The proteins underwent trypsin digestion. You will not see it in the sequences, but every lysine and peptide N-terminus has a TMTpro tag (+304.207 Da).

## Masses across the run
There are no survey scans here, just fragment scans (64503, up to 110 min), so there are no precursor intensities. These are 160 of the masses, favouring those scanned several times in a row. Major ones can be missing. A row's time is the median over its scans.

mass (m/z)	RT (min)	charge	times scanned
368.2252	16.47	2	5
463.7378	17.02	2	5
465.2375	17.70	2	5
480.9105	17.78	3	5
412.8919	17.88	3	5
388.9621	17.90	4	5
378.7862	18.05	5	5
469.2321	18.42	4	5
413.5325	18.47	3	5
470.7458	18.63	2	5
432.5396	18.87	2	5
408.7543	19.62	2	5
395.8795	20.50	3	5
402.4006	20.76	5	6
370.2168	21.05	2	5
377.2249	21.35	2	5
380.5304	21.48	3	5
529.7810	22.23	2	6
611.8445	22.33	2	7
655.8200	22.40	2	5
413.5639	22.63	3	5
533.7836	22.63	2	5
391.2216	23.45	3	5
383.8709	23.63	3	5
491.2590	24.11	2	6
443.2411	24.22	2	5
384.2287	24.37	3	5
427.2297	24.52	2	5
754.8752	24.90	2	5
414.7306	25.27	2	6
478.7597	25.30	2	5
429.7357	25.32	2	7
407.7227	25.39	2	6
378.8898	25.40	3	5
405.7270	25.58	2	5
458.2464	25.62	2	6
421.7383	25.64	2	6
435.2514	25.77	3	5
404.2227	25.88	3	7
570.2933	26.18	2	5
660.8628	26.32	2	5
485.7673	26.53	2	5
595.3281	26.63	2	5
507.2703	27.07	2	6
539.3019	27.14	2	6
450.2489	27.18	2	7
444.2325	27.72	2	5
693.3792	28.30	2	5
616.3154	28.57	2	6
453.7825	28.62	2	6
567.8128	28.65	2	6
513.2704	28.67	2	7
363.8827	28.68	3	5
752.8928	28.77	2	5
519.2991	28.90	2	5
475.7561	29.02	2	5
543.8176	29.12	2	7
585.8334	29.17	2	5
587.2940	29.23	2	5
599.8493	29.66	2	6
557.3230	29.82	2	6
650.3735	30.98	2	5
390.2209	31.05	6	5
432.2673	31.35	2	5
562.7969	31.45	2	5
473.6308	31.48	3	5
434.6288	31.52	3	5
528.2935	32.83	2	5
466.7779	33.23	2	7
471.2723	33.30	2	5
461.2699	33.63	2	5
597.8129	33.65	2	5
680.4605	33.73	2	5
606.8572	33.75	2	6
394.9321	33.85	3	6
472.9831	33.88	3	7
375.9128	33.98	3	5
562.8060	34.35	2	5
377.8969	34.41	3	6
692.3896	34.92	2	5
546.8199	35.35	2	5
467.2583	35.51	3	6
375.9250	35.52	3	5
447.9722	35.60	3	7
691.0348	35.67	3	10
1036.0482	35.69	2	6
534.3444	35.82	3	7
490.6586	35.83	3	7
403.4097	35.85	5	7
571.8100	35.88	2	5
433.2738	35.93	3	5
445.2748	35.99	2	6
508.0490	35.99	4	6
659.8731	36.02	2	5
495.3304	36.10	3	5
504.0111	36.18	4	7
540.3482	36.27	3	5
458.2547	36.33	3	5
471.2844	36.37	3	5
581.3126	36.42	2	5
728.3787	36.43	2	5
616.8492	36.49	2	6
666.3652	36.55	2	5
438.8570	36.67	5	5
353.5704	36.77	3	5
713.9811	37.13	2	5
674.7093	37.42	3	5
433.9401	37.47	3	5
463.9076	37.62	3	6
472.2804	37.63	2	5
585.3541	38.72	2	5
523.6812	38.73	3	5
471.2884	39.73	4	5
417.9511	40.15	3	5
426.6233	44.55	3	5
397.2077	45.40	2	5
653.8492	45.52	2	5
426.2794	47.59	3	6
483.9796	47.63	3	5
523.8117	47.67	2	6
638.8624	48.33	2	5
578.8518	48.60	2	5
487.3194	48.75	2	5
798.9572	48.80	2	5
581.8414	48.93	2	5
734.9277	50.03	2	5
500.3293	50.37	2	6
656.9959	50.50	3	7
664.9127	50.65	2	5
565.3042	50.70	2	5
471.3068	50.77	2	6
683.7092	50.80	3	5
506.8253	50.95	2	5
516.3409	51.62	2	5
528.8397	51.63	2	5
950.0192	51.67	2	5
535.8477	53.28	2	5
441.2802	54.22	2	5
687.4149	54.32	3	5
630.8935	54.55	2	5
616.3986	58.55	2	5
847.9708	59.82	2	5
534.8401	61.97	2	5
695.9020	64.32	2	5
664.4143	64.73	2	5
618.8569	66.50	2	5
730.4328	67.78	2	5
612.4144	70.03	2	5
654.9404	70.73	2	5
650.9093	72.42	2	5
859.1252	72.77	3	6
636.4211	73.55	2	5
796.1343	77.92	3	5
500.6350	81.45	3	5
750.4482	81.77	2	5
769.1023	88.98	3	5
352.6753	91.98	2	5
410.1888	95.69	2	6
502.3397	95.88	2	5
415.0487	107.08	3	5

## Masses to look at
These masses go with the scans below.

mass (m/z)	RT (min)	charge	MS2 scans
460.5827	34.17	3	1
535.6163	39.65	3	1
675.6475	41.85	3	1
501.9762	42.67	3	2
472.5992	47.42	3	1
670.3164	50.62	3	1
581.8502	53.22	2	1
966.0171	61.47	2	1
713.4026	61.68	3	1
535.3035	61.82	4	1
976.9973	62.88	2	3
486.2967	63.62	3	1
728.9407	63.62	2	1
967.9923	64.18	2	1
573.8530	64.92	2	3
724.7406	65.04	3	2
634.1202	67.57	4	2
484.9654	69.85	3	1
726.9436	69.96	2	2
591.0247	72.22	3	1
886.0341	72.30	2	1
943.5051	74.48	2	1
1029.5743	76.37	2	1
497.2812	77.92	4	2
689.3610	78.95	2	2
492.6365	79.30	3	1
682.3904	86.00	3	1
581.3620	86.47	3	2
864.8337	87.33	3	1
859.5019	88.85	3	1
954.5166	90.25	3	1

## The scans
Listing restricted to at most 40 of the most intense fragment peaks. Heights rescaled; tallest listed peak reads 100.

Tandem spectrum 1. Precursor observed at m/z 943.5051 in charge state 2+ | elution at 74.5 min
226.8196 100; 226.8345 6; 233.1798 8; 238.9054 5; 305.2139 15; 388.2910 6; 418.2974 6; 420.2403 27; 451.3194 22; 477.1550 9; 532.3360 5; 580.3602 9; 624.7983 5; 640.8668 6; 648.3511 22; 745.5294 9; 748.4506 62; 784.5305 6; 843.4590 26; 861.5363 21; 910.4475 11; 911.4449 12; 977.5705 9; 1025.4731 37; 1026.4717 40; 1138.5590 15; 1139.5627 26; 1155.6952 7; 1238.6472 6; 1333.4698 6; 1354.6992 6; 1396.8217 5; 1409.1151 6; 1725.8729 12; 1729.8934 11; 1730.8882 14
Peak assignments: 451.32 (y1); 580.36 (y2); 748.45 (y4); 861.54 (y5); 1238.65 (y8); 420.24 (b1); 648.35 (b3); 910.45 (b5); 1025.47 (b6); 1138.56 (b7); 305.21 (tag ion); 911.44 (b5 isotope); 1026.47 (b6 isotope)
Match: DLDFDDLPAEK
ID confidence: firm

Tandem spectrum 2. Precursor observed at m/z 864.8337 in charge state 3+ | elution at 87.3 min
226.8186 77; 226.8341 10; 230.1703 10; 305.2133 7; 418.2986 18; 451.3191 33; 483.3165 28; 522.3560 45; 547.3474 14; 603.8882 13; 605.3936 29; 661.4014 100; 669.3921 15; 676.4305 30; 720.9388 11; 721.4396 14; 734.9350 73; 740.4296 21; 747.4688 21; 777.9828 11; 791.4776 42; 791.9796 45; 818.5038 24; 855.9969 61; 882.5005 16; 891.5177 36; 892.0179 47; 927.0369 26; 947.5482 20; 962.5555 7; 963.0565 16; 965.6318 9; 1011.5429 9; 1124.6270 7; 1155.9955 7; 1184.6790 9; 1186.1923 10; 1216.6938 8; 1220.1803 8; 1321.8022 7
Peak assignments: 451.32 (y1); 522.36 (y2); 669.39 (y3); 740.43 (y4); 882.50 (y6); 1011.54 (y7); 1124.63 (y8); 418.30 (b1); 965.63 (b3); 483.32 (b3++); 547.35 (b5++); 603.89 (b6++); 1321.80 (b7); 661.40 (b7++); 734.94 (b8++); 791.48 (b9++); 856.00 (b10++); 891.52 (b11++); 927.04 (b12++); 962.56 (b13++); 605.39 (y3-CH4SO); 676.43 (y4-CH4SO); 747.47 (y5-CH4SO); 818.50 (y6-CH4SO); 947.55 (y7-CH4SO); 305.21 (tag ion); 791.98 (b9++ isotope); 892.02 (b11++ isotope); 963.06 (b13++ isotope)
Match: LKDAGLDFIEAAAM(+15.99)AK
ID confidence: firm

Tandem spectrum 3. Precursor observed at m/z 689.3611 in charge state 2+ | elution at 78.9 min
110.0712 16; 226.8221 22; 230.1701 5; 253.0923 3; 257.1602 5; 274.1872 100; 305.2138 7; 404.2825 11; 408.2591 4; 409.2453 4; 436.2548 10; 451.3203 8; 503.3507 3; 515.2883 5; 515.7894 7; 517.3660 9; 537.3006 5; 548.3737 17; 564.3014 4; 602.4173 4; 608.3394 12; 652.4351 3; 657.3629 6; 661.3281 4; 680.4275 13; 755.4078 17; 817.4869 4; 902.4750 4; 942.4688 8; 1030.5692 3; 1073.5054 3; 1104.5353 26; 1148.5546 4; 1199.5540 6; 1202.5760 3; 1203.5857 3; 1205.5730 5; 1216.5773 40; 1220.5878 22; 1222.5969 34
Peak assignments: 274.19 (y2); 942.47 (y8); 436.25 (b1); 537.30 (b2); 608.34 (b3); 755.41 (b4); 902.48 (b5); 1104.54 (b7); 257.16 (y2-NH3); 408.26 (a1); 305.21 (tag ion)
Match: MTAFFSDVR
ID confidence: firm

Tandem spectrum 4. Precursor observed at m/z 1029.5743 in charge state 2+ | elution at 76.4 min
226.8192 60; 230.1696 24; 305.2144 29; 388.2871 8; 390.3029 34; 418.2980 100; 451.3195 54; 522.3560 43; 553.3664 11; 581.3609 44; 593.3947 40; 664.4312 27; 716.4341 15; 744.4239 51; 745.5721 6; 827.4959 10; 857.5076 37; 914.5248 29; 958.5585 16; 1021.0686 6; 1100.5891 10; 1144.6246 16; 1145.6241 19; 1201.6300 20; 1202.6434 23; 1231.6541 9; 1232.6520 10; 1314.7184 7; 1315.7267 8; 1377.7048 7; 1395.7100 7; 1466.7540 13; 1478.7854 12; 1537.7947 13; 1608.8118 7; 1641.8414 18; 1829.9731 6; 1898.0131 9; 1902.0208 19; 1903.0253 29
Peak assignments: 451.32 (y1); 522.36 (y2); 593.39 (y3); 664.43 (y4); 827.50 (y5); 914.52 (y6); 1100.59 (y8); 1201.63 (y9); 1314.72 (y10); 418.30 (b1); 581.36 (b2); 744.42 (b3); 857.51 (b4); 958.56 (b5); 1144.62 (b7); 1231.65 (b8); 390.30 (a1); 553.37 (a2); 716.43 (a3); 1021.07 (prec-NH3++); 305.21 (tag ion); 1145.62 (b7 isotope); 1202.64 (y9 isotope); 1232.65 (b8 isotope); 1315.73 (y10 isotope)
Match: IYYITADSYAAAK
ID confidence: firm

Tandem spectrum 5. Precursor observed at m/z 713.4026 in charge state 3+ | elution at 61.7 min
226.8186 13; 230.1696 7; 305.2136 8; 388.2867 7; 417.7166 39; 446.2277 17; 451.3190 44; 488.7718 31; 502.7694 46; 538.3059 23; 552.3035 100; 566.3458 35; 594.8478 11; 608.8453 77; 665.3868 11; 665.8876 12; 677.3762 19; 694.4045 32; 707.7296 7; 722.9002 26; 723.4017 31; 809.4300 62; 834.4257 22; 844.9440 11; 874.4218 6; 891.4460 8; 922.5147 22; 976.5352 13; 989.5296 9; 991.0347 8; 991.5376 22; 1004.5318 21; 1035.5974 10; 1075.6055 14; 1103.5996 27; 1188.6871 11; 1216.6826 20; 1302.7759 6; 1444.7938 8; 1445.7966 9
Peak assignments: 451.32 (y1); 566.35 (y2); 694.40 (y3); 809.43 (y4); 922.51 (y5); 1035.60 (y6); 834.43 (b4); 417.72 (b4++); 891.45 (b5); 446.23 (b5++); 1004.53 (b6); 502.77 (b6++); 1103.60 (b7); 552.30 (b7++); 1216.68 (b8); 608.85 (b8++); 665.39 (b9++); 1444.79 (b10); 722.90 (b10++); 677.38 (y3-NH3); 874.42 (b5-NH3); 976.54 (a6); 1075.61 (a7); 1188.69 (a8); 707.73 (prec-NH3+++); 305.21 (tag ion); 665.89 (b9++ isotope); 723.40 (b10++ isotope); 1445.80 (b10 isotope)
Match: REEDGIVLIDQDK
ID confidence: firm

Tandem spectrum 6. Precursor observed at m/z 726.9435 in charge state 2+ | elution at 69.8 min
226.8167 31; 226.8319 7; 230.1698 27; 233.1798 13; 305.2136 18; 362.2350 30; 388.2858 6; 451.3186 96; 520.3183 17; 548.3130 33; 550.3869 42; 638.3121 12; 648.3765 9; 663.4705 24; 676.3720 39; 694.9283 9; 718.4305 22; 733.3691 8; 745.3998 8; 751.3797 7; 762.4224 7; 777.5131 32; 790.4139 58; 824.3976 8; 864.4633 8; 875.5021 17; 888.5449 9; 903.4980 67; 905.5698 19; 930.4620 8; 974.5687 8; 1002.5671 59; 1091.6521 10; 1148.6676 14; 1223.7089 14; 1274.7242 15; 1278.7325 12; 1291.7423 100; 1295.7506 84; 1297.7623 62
Peak assignments: 451.32 (y1); 550.39 (y2); 663.47 (y3); 777.51 (y4); 905.57 (y5); 1091.65 (y6); 362.24 (b1); 548.31 (b2); 676.37 (b3); 790.41 (b4); 903.50 (b5); 1002.57 (b6); 888.54 (y5-NH3); 520.32 (a2); 648.38 (a3); 762.42 (a4); 875.50 (a5); 974.57 (a6); 718.43 (prec-NH3++); 305.21 (tag ion)
Match: GWQNLVK
ID confidence: firm

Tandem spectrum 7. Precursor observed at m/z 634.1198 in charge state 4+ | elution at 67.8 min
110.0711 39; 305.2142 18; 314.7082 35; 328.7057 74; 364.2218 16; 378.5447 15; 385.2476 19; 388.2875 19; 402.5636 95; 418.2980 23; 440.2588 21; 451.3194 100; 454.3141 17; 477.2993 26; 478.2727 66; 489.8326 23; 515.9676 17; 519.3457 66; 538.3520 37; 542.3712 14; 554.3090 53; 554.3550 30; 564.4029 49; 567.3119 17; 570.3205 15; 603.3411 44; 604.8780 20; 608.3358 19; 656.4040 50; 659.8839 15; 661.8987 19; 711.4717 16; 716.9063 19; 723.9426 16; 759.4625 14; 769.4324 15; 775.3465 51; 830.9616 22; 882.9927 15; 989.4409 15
Peak assignments: 451.32 (y1); 564.40 (y2); 711.47 (y3); 882.99 (y9++); 418.30 (b1); 519.35 (b2); 656.40 (b3); 328.71 (b3++); 385.25 (b4++); 570.32 (b9+++); 608.34 (b10+++); 110.07 (imm H); 305.21 (tag ion)
Match: LTHIYDKNN(+0.98)NFLK
ID confidence: speculative
Could also be: LTHIYDKN(+0.98)NNFLK (speculative); LTHIYDKNNN(+0.98)FLK (speculative)

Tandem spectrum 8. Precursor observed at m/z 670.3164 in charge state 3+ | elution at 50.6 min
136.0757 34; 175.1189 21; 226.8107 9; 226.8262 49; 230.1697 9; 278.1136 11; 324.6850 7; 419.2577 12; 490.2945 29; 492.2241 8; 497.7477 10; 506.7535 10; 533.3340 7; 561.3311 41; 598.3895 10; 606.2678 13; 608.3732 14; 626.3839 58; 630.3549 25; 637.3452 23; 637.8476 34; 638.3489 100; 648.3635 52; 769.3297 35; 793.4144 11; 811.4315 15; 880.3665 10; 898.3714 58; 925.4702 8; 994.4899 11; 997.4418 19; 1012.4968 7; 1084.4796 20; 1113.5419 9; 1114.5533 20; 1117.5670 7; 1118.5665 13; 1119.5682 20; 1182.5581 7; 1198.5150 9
Peak assignments: 175.12 (y1); 492.22 (y4); 606.27 (y5); 769.33 (y6); 898.37 (y7); 997.44 (y8); 1084.48 (y9); 1198.52 (y10); 419.26 (b1); 490.29 (b2); 561.33 (b3); 648.36 (b4); 811.43 (b5); 925.47 (b6); 1012.50 (b7); 880.37 (y7-H2O); 630.35 (b4-H2O); 793.41 (b5-H2O); 994.49 (b7-H2O); 533.33 (a3); 278.11 (int YN); 136.08 (imm Y)
Match: NAASYNSVEYNMADR
ID confidence: firm

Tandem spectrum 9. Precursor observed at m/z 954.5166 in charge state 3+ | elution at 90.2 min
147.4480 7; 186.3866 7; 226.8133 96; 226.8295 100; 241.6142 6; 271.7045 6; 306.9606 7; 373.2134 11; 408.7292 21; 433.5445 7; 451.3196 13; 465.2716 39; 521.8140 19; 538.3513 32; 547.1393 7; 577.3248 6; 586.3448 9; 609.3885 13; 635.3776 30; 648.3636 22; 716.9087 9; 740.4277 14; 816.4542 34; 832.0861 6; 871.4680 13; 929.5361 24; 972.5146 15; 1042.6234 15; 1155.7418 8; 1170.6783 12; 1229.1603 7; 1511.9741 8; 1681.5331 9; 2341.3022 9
Peak assignments: 451.32 (y1); 538.35 (y2); 609.39 (y3); 740.43 (y4); 871.47 (y5); 972.51 (y6); 577.32 (b3); 648.36 (b4); 816.45 (b6); 929.54 (b7); 1042.62 (b8); 1170.68 (b9)
Match: TGNAPAILQVYEVGTATMMASK
ID confidence: tentative
Could also be: TGNAPALLQVYEVGTATMMASK (speculative)

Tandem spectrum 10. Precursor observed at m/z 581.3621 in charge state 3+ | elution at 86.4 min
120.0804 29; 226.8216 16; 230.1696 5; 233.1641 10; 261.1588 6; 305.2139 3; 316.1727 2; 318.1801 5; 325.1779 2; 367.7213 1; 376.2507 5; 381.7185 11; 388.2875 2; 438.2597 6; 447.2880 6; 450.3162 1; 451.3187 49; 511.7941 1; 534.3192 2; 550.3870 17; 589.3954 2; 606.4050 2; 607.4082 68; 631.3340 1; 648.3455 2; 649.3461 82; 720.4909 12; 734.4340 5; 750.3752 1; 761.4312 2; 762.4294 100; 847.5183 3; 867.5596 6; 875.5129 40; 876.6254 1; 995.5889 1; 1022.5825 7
Peak assignments: 451.32 (y1); 550.39 (y2); 607.41 (y3); 720.49 (y4); 867.56 (y5); 376.25 (b1); 447.29 (b2); 534.32 (b3); 649.35 (b4); 762.43 (b5); 875.51 (b6); 1022.58 (b7); 589.40 (y3-H2O); 631.33 (b4-H2O); 734.43 (a5); 847.52 (a6); 233.16 (int IF-CO); 261.16 (int IF); 318.18 (int FLG); 120.08 (imm F); 305.21 (tag ion)
Match: AASDLIFLGVK
ID confidence: firm

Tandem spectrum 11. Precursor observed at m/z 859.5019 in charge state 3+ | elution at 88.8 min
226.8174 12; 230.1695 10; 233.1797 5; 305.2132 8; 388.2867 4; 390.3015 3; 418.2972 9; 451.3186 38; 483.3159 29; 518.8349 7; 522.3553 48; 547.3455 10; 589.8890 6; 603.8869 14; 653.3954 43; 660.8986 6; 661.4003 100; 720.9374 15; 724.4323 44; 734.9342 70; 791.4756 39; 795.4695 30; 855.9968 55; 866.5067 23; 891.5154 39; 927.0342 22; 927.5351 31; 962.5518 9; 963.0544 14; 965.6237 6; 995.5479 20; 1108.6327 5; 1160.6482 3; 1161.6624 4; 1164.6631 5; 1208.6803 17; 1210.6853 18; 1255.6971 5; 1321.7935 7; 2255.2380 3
Against scan 2, this peptide measures about 16.00 Da lighter. Shared peaks include scan 2's b8++, b9++, b10++, b11++, b12++, b13++, y1 and y2. Shifted by that mass: that scan's y3 to 653.40, y4 to 724.43, y6 to 866.51, y7 to 995.55, y8 to 1108.63.
Peak assignments: 451.32 (y1); 522.36 (y2); 653.40 (y3); 724.43 (y4); 795.47 (y5); 866.51 (y6); 995.55 (y7); 1108.63 (y8); 1255.70 (y9); 418.30 (b1); 965.62 (b3); 483.32 (b3++); 518.83 (b4++); 547.35 (b5++); 603.89 (b6++); 1321.79 (b7); 661.40 (b7++); 734.93 (b8++); 791.48 (b9++); 856.00 (b10++); 891.52 (b11++); 927.03 (b12++); 962.55 (b13++); 390.30 (a1); 305.21 (tag ion); 927.54 (b12++ isotope); 963.05 (b13++ isotope)
Match: LKDAGLDFIEAAAMAK
ID confidence: firm

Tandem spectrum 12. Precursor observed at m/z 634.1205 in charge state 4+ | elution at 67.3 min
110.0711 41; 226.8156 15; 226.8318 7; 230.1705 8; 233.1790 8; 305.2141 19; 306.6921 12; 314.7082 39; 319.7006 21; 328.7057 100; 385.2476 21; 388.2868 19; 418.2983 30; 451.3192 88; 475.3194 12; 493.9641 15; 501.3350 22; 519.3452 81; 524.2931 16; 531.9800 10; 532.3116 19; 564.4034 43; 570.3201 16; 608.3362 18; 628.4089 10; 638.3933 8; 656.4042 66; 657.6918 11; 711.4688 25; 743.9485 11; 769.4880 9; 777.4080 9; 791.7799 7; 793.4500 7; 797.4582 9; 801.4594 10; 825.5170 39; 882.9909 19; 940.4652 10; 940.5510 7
Peak assignments: 451.32 (y1); 564.40 (y2); 711.47 (y3); 825.52 (y4); 743.95 (y7++); 801.46 (y8++); 882.99 (y9++); 418.30 (b1); 519.35 (b2); 656.40 (b3); 328.71 (b3++); 769.49 (b4); 385.25 (b4++); 524.29 (b6++); 493.96 (b7+++); 797.46 (b8++); 531.98 (b8+++); 570.32 (b9+++); 608.34 (b10+++); 501.34 (b2-H2O); 638.39 (b3-H2O); 319.70 (b3-H2O++); 628.41 (a3); 777.41 (int DKNN(+0.98)); 110.07 (imm H); 305.21 (tag ion); 532.31 (b8+++ isotope)
Match: LTHIYDKNN(+0.98)NFLK
ID confidence: fair
Could also be: LTHIYDKNNN(+0.98)FLK (speculative)

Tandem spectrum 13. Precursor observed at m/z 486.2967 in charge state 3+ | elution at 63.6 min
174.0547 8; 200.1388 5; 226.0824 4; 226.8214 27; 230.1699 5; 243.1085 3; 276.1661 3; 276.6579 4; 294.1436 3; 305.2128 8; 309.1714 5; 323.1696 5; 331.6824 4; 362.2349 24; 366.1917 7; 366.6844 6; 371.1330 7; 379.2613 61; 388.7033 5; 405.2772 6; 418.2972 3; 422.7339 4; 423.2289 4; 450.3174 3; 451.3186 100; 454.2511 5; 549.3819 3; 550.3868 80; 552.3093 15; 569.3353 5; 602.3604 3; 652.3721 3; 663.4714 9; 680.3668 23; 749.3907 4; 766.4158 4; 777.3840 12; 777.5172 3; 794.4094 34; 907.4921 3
Relative to scan 6, this peptide measures about 4.00 Da heavier. Shared peaks include that scan's b1, y1, y2, y3 and y4. Shifted by that mass: scan 6's b2 to 552.31, b3 to 680.37, b4 to 794.41, b5 to 907.49.
Peak assignments: 451.32 (y1); 550.39 (y2); 663.47 (y3); 777.52 (y4); 362.23 (b1); 552.31 (b2); 680.37 (b3); 794.41 (b4); 907.49 (b5); 777.38 (b4-NH3); 652.37 (a3); 766.42 (a4); 243.11 (int QN); 305.21 (tag ion)
Match: GW(+3.99)QNLVK
ID confidence: good

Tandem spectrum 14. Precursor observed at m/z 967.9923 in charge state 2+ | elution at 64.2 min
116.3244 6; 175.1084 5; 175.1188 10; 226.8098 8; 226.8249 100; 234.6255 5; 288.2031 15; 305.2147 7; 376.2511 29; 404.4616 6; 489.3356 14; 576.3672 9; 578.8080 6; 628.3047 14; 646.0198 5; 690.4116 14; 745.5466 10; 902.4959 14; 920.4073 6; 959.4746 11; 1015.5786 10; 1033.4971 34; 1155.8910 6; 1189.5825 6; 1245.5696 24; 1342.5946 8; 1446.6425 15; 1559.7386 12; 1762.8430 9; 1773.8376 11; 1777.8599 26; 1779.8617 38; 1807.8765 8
Peak assignments: 175.12 (y1); 288.20 (y2); 628.30 (y6); 920.41 (y8); 1033.50 (y9); 1245.57 (y11); 1446.64 (y13); 1559.74 (y14); 376.25 (b1); 489.34 (b2); 576.37 (b3); 690.41 (b4); 902.50 (b6); 1015.58 (b7); 1342.59 (y12-NH3); 959.47 (prec-NH3++); 305.21 (tag ion)
Match: ALSNPDLYEGD(-18.01)GELR
ID confidence: tentative
Could also be: ALSNPDLYEGDGE(-18.01)LR (speculative)

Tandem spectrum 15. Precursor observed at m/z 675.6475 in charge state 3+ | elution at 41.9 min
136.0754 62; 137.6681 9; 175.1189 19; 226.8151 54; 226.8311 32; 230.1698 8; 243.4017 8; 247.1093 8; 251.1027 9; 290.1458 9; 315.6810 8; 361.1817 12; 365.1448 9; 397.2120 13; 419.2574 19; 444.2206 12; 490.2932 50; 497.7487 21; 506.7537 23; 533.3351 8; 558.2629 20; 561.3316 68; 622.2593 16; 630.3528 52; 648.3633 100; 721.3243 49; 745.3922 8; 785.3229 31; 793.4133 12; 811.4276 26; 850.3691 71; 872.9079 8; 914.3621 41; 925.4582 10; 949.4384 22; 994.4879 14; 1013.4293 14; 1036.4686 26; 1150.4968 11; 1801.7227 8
Relative to scan 8, this peptide measures about 15.99 Da heavier. The peaks in common include scan 8's b1, b2, b3, b4, b5, b6 and y1. Shifted by that mass: scan 8's y5 to 622.26, y6 to 785.32, y7 to 914.36, y8 to 1013.43.
Peak assignments: 175.12 (y1); 290.15 (y2); 361.18 (y3); 622.26 (y5); 785.32 (y6); 914.36 (y7); 1013.43 (y8); 419.26 (b1); 490.29 (b2); 561.33 (b3); 648.36 (b4); 811.43 (b5); 925.46 (b6); 444.22 (y4-CH4SO); 558.26 (y5-CH4SO); 721.32 (y6-CH4SO); 850.37 (y7-CH4SO); 949.44 (y8-CH4SO); 1036.47 (y9-CH4SO); 630.35 (b4-H2O); 793.41 (b5-H2O); 994.49 (b7-H2O); 533.34 (a3); 251.10 (int SY); 365.14 (int SYN); 136.08 (imm Y)
Match: NAASYNSVEYNM(+15.99)ADR
ID confidence: firm

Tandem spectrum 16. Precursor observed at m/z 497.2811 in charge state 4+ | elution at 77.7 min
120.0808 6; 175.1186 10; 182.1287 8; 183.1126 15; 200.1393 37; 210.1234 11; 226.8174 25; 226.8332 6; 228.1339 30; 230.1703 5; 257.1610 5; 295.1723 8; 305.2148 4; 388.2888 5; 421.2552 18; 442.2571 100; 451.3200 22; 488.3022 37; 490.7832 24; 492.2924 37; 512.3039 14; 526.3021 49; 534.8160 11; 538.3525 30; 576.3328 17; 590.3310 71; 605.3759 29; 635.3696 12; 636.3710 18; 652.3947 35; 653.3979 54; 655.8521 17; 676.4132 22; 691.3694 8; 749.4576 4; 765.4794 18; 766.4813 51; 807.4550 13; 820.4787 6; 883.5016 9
Peak assignments: 175.12 (y1); 421.26 (y3); 492.29 (y4); 605.38 (y5); 676.41 (y6); 807.46 (y7); 883.50 (b5); 442.26 (b5++); 295.17 (b5+++); 490.78 (b6++); 526.30 (b7++); 590.33 (b8++); 655.85 (b9++); 691.37 (b10++); 257.16 (y2-NH3); 120.08 (imm F); 305.21 (tag ion)
Match: RHGLDPAQMALAFVR
ID confidence: firm

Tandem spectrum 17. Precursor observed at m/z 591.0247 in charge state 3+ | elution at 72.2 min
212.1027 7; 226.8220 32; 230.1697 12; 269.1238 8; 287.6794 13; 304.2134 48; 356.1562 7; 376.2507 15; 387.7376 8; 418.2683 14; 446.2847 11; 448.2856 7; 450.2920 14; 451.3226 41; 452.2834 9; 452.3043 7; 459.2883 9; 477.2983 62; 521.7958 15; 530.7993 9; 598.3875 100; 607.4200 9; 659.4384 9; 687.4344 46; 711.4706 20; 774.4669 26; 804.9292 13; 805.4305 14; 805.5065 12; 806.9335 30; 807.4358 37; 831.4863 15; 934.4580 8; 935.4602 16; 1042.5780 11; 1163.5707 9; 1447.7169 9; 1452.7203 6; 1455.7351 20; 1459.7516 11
Peak assignments: 451.32 (y1); 598.39 (y2); 711.47 (y3); 376.25 (b1); 477.30 (b2); 687.43 (b4); 774.47 (b5); 831.49 (b6); 459.29 (b2-H2O); 1042.58 (b8-H2O); 659.44 (a4)
Match: ATPLSGQTIFK
ID confidence: firm

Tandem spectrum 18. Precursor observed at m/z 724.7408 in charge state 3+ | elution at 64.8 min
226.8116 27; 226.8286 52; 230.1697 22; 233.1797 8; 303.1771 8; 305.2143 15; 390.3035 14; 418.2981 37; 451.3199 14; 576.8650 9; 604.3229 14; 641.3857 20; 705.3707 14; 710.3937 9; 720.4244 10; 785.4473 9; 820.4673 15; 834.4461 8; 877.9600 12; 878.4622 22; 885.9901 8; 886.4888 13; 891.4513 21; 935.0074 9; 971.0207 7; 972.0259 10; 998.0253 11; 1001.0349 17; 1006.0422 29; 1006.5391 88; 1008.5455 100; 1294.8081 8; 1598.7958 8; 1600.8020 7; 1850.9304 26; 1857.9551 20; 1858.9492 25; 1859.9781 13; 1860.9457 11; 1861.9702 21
Peak assignments: 303.18 (y2); 604.32 (y5); 705.37 (y6); 891.45 (y7); 834.45 (y11++); 877.96 (y12++); 418.30 (b1); 720.42 (b4); 576.87 (b5++); 641.39 (b6++); 820.47 (b9++); 885.99 (b10++); 390.30 (a1); 305.21 (tag ion); 878.46 (y12++ isotope); 886.49 (b10++ isotope)
Match: ISTNKEWTAMVQR
ID confidence: firm

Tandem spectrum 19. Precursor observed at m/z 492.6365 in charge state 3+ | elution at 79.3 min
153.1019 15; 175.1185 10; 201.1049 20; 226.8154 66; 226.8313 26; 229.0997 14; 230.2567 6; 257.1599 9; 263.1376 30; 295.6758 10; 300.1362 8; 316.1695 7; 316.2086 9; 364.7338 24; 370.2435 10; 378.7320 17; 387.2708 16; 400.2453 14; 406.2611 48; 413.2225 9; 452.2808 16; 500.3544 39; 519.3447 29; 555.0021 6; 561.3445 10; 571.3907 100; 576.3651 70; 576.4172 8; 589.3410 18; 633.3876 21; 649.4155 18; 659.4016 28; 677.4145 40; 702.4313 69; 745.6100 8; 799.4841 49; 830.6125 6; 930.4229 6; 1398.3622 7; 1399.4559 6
Peak assignments: 175.12 (y1); 387.27 (y3); 500.35 (y4); 571.39 (y5); 702.43 (y6); 799.48 (y7); 400.25 (y7++); 406.26 (b1); 519.34 (b2); 576.37 (b3); 677.41 (b4); 257.16 (y2-NH3); 370.24 (y3-NH3); 659.40 (b4-H2O); 649.42 (a4); 201.10 (int PM-CO); 229.10 (int PM); 300.14 (int PMA); 316.17 (int MAI); 413.22 (int PMAI)
Match: TLGTPMAIIVR
ID confidence: good

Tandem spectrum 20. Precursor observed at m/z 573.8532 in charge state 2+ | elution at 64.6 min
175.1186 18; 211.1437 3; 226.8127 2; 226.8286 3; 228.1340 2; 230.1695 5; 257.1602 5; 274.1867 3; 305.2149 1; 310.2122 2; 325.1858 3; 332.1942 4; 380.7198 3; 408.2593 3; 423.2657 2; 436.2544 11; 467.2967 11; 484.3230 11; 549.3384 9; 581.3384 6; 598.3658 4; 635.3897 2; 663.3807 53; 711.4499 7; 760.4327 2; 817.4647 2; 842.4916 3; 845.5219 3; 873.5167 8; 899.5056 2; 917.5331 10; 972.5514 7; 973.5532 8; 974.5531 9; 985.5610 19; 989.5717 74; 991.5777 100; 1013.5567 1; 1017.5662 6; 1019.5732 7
Peak assignments: 175.12 (y1); 274.19 (y2); 484.32 (y4); 598.37 (y5); 711.45 (y6); 436.25 (b1); 549.34 (b2); 663.38 (b3); 760.43 (b4); 873.52 (b5); 257.16 (y2-NH3); 467.30 (y4-NH3); 581.34 (y5-NH3); 408.26 (a1); 635.39 (a3); 845.52 (a5); 310.21 (int PIV); 325.19 (int LNP); 305.21 (tag ion)
Match: MLNPIVR
ID confidence: firm

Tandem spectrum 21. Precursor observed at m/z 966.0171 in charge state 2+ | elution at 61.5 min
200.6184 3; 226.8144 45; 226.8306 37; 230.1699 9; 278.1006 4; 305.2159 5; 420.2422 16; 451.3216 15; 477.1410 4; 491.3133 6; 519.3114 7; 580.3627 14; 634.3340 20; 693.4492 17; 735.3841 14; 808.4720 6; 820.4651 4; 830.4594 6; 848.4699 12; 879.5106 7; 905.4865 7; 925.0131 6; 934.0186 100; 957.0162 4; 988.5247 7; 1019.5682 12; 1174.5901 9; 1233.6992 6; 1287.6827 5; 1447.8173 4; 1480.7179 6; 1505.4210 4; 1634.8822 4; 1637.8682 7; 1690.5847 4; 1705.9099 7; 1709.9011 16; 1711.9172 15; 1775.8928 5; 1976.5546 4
Peak assignments: 451.32 (y1); 580.36 (y2); 693.45 (y3); 808.47 (y4); 879.51 (y5); 420.24 (b1); 519.31 (b2); 634.33 (b3); 735.38 (b4); 848.47 (b5); 905.49 (b6); 1480.72 (b11); 1019.57 (y7-CH4SO); 1233.70 (y9-CH4SO); 830.46 (b5-H2O); 988.52 (b7-CH4SO); 1174.59 (b9-CH4SO); 1287.68 (b10-CH4SO); 491.31 (a2); 934.02 (prec-CH4SO++); 957.02 (prec-H2O++); 305.22 (tag ion)
Match: DVDTLGM(+15.99)ADIEK
ID confidence: firm

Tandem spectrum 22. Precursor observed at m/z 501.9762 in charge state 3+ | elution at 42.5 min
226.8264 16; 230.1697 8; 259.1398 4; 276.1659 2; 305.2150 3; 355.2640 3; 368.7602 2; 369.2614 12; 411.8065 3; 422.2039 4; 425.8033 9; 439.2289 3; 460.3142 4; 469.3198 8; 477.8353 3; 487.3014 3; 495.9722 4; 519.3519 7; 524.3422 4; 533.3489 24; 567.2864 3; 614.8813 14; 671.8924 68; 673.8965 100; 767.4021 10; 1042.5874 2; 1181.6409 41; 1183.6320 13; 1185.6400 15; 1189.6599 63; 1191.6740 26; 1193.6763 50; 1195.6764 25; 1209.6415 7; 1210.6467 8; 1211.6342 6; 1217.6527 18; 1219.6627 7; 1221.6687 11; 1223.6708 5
Peak assignments: 276.17 (y2); 439.23 (y3); 567.29 (y4); 767.40 (y6); 369.26 (b1++); 425.80 (b2++); 469.32 (b3++); 533.35 (b4++); 614.88 (b5++); 259.14 (y2-NH3); 422.20 (y3-NH3); 460.31 (b3-H2O++); 524.34 (b4-H2O++); 495.97 (prec-H2O+++); 305.22 (tag ion)
Match: KISQYTR
ID confidence: firm

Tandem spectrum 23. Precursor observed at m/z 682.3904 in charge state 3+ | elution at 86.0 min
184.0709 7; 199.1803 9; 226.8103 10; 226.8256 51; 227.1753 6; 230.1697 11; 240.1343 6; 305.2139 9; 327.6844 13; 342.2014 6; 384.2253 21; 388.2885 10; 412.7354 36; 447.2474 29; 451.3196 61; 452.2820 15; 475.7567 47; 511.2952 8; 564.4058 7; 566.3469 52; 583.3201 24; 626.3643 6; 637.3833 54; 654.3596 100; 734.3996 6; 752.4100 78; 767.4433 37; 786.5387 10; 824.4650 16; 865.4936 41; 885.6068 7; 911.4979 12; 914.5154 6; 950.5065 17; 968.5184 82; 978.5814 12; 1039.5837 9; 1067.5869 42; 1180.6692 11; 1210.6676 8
Peak assignments: 451.32 (y1); 566.35 (y2); 637.38 (y3); 752.41 (y4); 865.49 (y5); 978.58 (y6); 452.28 (b1); 583.32 (b2); 654.36 (b3); 767.44 (b4); 824.47 (b5); 911.50 (b6); 968.52 (b7); 1067.59 (b8); 1180.67 (b9); 734.40 (y4-H2O); 950.51 (b7-H2O); 626.36 (a3); 199.18 (int II-CO); 227.18 (int II); 342.20 (int IID); 305.21 (tag ion)
Match: FMALGSGVIIDADK
ID confidence: firm

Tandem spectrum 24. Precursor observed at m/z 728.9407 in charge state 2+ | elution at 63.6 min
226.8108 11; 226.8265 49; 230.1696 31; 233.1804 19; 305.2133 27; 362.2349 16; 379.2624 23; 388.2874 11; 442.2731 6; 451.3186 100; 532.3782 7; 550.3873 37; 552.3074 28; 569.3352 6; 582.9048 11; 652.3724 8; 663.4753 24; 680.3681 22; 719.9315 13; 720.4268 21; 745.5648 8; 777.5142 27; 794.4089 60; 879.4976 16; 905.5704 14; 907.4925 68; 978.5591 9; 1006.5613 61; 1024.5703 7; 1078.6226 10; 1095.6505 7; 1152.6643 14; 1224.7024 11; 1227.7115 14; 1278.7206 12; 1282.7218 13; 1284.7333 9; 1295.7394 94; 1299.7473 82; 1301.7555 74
Same neutral mass as scan 13, in a different charge state and at about the same time. The peaks in common include that scan's b2, b3, b4, b5, y1, y2, y3 and y4.
Peak assignments: 451.32 (y1); 550.39 (y2); 663.48 (y3); 777.51 (y4); 905.57 (y5); 1095.65 (y6); 362.23 (b1); 552.31 (b2); 680.37 (b3); 794.41 (b4); 907.49 (b5); 1006.56 (b6); 532.38 (y2-H2O); 1078.62 (y6-NH3); 652.37 (a3); 879.50 (a5); 719.93 (prec-H2O++); 720.43 (prec-NH3++); 305.21 (tag ion)
Match: GW(+3.99)QNLVK
ID confidence: good

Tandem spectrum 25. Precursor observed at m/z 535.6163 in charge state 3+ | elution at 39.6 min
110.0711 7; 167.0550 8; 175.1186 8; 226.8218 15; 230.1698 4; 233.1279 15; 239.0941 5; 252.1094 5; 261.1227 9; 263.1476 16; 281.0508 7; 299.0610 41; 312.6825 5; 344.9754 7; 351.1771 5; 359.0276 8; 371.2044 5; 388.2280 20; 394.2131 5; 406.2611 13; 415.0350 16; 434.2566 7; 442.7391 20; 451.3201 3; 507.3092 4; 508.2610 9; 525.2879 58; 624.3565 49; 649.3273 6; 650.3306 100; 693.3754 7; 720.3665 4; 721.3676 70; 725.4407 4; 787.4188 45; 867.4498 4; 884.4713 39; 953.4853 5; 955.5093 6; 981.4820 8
Peak assignments: 175.12 (y1); 388.23 (y3); 525.29 (y4); 263.15 (y4++); 624.36 (y5); 312.68 (y5++); 787.42 (y6); 394.21 (y6++); 884.47 (y7); 442.74 (y7++); 955.51 (y8); 406.26 (b1); 650.33 (b3); 721.37 (b4); 981.48 (b6); 371.20 (y3-NH3); 508.26 (y4-NH3); 867.45 (y7-NH3); 507.31 (a2); 693.38 (a4); 953.49 (a6); 233.13 (int PY-CO); 252.11 (int HN); 261.12 (int PY); 351.18 (int VHN); 110.07 (imm H)
Match: TEDAPYVHNVR
ID confidence: firm

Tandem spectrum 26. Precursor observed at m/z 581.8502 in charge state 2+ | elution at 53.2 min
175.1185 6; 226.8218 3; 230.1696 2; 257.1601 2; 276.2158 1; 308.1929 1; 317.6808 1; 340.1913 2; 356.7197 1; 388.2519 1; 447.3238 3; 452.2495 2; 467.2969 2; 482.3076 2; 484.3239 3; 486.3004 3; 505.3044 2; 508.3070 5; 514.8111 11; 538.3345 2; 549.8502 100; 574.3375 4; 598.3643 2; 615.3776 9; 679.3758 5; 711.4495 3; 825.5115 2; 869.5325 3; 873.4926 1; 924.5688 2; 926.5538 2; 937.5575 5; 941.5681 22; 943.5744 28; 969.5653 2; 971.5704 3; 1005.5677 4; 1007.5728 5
Against scan 20, this peptide measures about 15.99 Da heavier. Recurring here: scan 20's y1, y4, y5 and y6. Shifted by that mass: scan 20's b1 to 452.25, b3 to 679.38.
Peak assignments: 175.12 (y1); 484.32 (y4); 598.36 (y5); 711.45 (y6); 452.25 (b1); 679.38 (b3); 257.16 (y2-NH3); 467.30 (y4-NH3); 615.38 (b3-CH4SO); 825.51 (b5-CH4SO); 549.85 (prec-CH4SO++)
Match: M(+15.99)LNPIVR
ID confidence: good

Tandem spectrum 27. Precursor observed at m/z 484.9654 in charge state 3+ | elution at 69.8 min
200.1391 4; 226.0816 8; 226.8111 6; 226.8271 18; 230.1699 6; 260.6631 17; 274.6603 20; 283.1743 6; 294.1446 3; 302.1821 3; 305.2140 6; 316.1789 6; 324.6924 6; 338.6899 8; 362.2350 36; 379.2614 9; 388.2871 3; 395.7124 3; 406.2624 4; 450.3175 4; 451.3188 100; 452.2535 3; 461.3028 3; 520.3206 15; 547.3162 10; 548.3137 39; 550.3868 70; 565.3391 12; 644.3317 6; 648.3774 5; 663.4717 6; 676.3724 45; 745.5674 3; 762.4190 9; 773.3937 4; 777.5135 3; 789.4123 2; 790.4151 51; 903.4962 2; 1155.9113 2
The same neutral mass as scan 6, in a different charge state and at about the same time. Recurring here: scan 6's b2, b3, b4, b5, y1, y2, y3 and y4.
Peak assignments: 451.32 (y1); 550.39 (y2); 663.47 (y3); 777.51 (y4); 362.24 (b1); 548.31 (b2); 676.37 (b3); 790.42 (b4); 903.50 (b5); 773.39 (b4-NH3); 520.32 (a2); 648.38 (a3); 762.42 (a4); 305.21 (tag ion)
Match: GWQNLVK
ID confidence: firm

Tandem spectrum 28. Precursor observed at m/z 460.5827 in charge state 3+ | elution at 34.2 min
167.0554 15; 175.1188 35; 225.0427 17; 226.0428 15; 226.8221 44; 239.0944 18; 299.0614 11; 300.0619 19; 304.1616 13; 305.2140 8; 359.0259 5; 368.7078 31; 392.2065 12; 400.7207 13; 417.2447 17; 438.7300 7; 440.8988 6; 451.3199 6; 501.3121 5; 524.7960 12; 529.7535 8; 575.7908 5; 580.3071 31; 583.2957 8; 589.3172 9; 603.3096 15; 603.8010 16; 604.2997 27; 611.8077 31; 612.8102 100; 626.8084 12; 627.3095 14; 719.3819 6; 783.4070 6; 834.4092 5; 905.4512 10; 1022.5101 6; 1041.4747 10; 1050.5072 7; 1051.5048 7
Peak assignments: 175.12 (y1); 304.16 (y2); 417.24 (y3); 580.31 (y4); 368.71 (y5++); 400.72 (b4++); 603.31 (b7++); 719.38 (y5-NH3); 834.41 (y6-NH3); 905.45 (y7-NH3); 783.41 (b4-NH3); 392.21 (b4-NH3++); 501.31 (a2); 305.21 (tag ion)
Match: H(+15.99)ADRYIER
ID confidence: fair

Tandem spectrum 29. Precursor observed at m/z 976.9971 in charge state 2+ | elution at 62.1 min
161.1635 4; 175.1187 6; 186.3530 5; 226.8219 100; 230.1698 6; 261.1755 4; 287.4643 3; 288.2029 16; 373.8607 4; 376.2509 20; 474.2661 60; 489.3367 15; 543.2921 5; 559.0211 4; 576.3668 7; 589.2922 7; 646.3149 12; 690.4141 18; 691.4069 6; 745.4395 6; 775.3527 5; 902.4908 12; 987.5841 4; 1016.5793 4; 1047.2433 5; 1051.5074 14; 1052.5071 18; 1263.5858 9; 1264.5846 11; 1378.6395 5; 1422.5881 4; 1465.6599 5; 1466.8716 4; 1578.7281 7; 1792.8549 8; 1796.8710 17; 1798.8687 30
Peak assignments: 175.12 (y1); 288.20 (y2); 474.27 (y4); 589.29 (y5); 646.31 (y6); 775.35 (y7); 1051.51 (y9); 1263.59 (y11); 376.25 (b1); 489.34 (b2); 576.37 (b3); 690.41 (b4); 902.49 (b6); 1052.51 (y9 isotope); 1264.58 (y11 isotope)
Match: ALSNPDLYEGDGELR
ID confidence: firm

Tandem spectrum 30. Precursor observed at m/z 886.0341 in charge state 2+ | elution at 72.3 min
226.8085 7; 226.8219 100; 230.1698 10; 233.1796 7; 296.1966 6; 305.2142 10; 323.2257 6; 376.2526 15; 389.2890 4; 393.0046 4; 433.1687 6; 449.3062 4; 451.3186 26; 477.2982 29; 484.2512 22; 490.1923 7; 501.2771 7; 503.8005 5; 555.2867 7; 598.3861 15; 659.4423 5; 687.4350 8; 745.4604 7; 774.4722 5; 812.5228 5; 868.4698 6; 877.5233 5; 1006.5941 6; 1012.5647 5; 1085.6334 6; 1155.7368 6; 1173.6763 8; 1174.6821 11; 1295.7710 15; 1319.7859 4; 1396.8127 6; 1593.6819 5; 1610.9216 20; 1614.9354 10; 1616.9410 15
Same neutral mass as scan 17, at another charge and at about the same time. Shared peaks include that scan's b1, b2, b4, b5, y1 and y2.
Peak assignments: 451.32 (y1); 598.39 (y2); 812.52 (y4); 376.25 (b1); 477.30 (b2); 687.44 (b4); 774.47 (b5); 1173.68 (b9); 449.31 (a2); 659.44 (a4); 877.52 (prec-NH3++); 305.21 (tag ion)
Match: ATPLSGQTIFK
ID confidence: firm

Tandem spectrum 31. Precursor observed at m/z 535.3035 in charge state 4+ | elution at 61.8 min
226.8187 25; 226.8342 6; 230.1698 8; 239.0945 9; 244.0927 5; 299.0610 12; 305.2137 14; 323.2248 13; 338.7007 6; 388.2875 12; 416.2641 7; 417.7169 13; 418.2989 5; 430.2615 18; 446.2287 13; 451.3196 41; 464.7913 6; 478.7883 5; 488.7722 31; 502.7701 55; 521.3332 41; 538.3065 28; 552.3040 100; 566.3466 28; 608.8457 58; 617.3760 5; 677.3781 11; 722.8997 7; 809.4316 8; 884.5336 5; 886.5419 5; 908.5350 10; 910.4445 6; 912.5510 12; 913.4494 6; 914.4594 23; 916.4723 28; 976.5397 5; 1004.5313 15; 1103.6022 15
The same neutral mass as scan 5, in a different charge state and at about the same time. Recurring here: scan 5's b6++, b7, b7++, b8++, b10++, y1, y2 and y4.
Peak assignments: 451.32 (y1); 566.35 (y2); 809.43 (y4); 417.72 (b4++); 446.23 (b5++); 1004.53 (b6); 502.77 (b6++); 1103.60 (b7); 552.30 (b7++); 608.85 (b8++); 722.90 (b10++); 677.38 (y3-NH3); 338.70 (y3-H2O++); 976.54 (a6); 244.09 (int DQ); 305.21 (tag ion)
Match: REEDGIVLIDQDK
ID confidence: firm

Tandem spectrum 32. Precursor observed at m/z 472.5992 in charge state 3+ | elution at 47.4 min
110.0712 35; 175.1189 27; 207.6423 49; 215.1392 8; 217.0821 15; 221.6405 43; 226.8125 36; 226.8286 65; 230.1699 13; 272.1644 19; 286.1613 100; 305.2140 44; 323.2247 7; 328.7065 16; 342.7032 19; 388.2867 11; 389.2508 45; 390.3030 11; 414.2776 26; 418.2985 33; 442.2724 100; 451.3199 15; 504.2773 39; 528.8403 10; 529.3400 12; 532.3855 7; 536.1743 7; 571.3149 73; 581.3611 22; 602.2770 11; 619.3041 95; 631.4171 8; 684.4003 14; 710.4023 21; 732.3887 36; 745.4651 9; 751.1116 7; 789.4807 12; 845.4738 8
Peak assignments: 175.12 (y1); 389.25 (y3); 504.28 (y4); 619.30 (y5); 732.39 (y6); 845.47 (y7); 442.27 (b1); 221.64 (b1++); 571.31 (b2); 286.16 (b2++); 684.40 (b3); 342.70 (b3++); 602.28 (y5-NH3); 414.28 (a1); 215.14 (int TI); 217.08 (int DT); 110.07 (imm H); 305.21 (tag ion)
Match: HELIN(+0.98)DTIR
ID confidence: firm

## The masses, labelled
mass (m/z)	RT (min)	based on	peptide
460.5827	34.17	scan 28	H(+15.99)ADRYIER (uncertain)
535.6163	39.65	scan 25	TEDAPYVHNVR
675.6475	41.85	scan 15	NAASYNSVEYNM(+15.99)ADR
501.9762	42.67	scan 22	KISQYTR
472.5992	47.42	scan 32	HELIN(+0.98)DTIR
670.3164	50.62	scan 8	NAASYNSVEYNMADR
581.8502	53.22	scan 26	M(+15.99)LNPIVR
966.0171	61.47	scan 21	DVDTLGM(+15.99)ADIEK
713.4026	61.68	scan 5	REEDGIVLIDQDK
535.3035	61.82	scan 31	REEDGIVLIDQDK
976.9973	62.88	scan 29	ALSNPDLYEGDGELR
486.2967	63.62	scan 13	GW(+3.99)QNLVK
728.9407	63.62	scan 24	GW(+3.99)QNLVK
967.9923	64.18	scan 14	ALSNPDLYEGD(-18.01)GELR (site uncertain)
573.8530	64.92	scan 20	MLNPIVR
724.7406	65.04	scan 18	ISTNKEWTAMVQR
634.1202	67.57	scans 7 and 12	LTHIYDKNN(+0.98)NFLK (site uncertain)
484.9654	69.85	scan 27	GWQNLVK
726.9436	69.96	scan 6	GWQNLVK
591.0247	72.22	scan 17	ATPLSGQTIFK
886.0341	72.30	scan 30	ATPLSGQTIFK
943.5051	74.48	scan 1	DLDFDDLPAEK
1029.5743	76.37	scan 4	IYYITADSYAAAK
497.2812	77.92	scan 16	RHGLDPAQMALAFVR
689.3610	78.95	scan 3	MTAFFSDVR
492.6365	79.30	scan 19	TLGTPMAIIVR
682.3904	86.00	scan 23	FMALGSGVIIDADK
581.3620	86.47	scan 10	AASDLIFLGVK
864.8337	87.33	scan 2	LKDAGLDFIEAAAM(+15.99)AK
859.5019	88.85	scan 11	LKDAGLDFIEAAAMAK
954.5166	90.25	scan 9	TGNAPAILQVYEVGTATMMASK (I or L uncertain)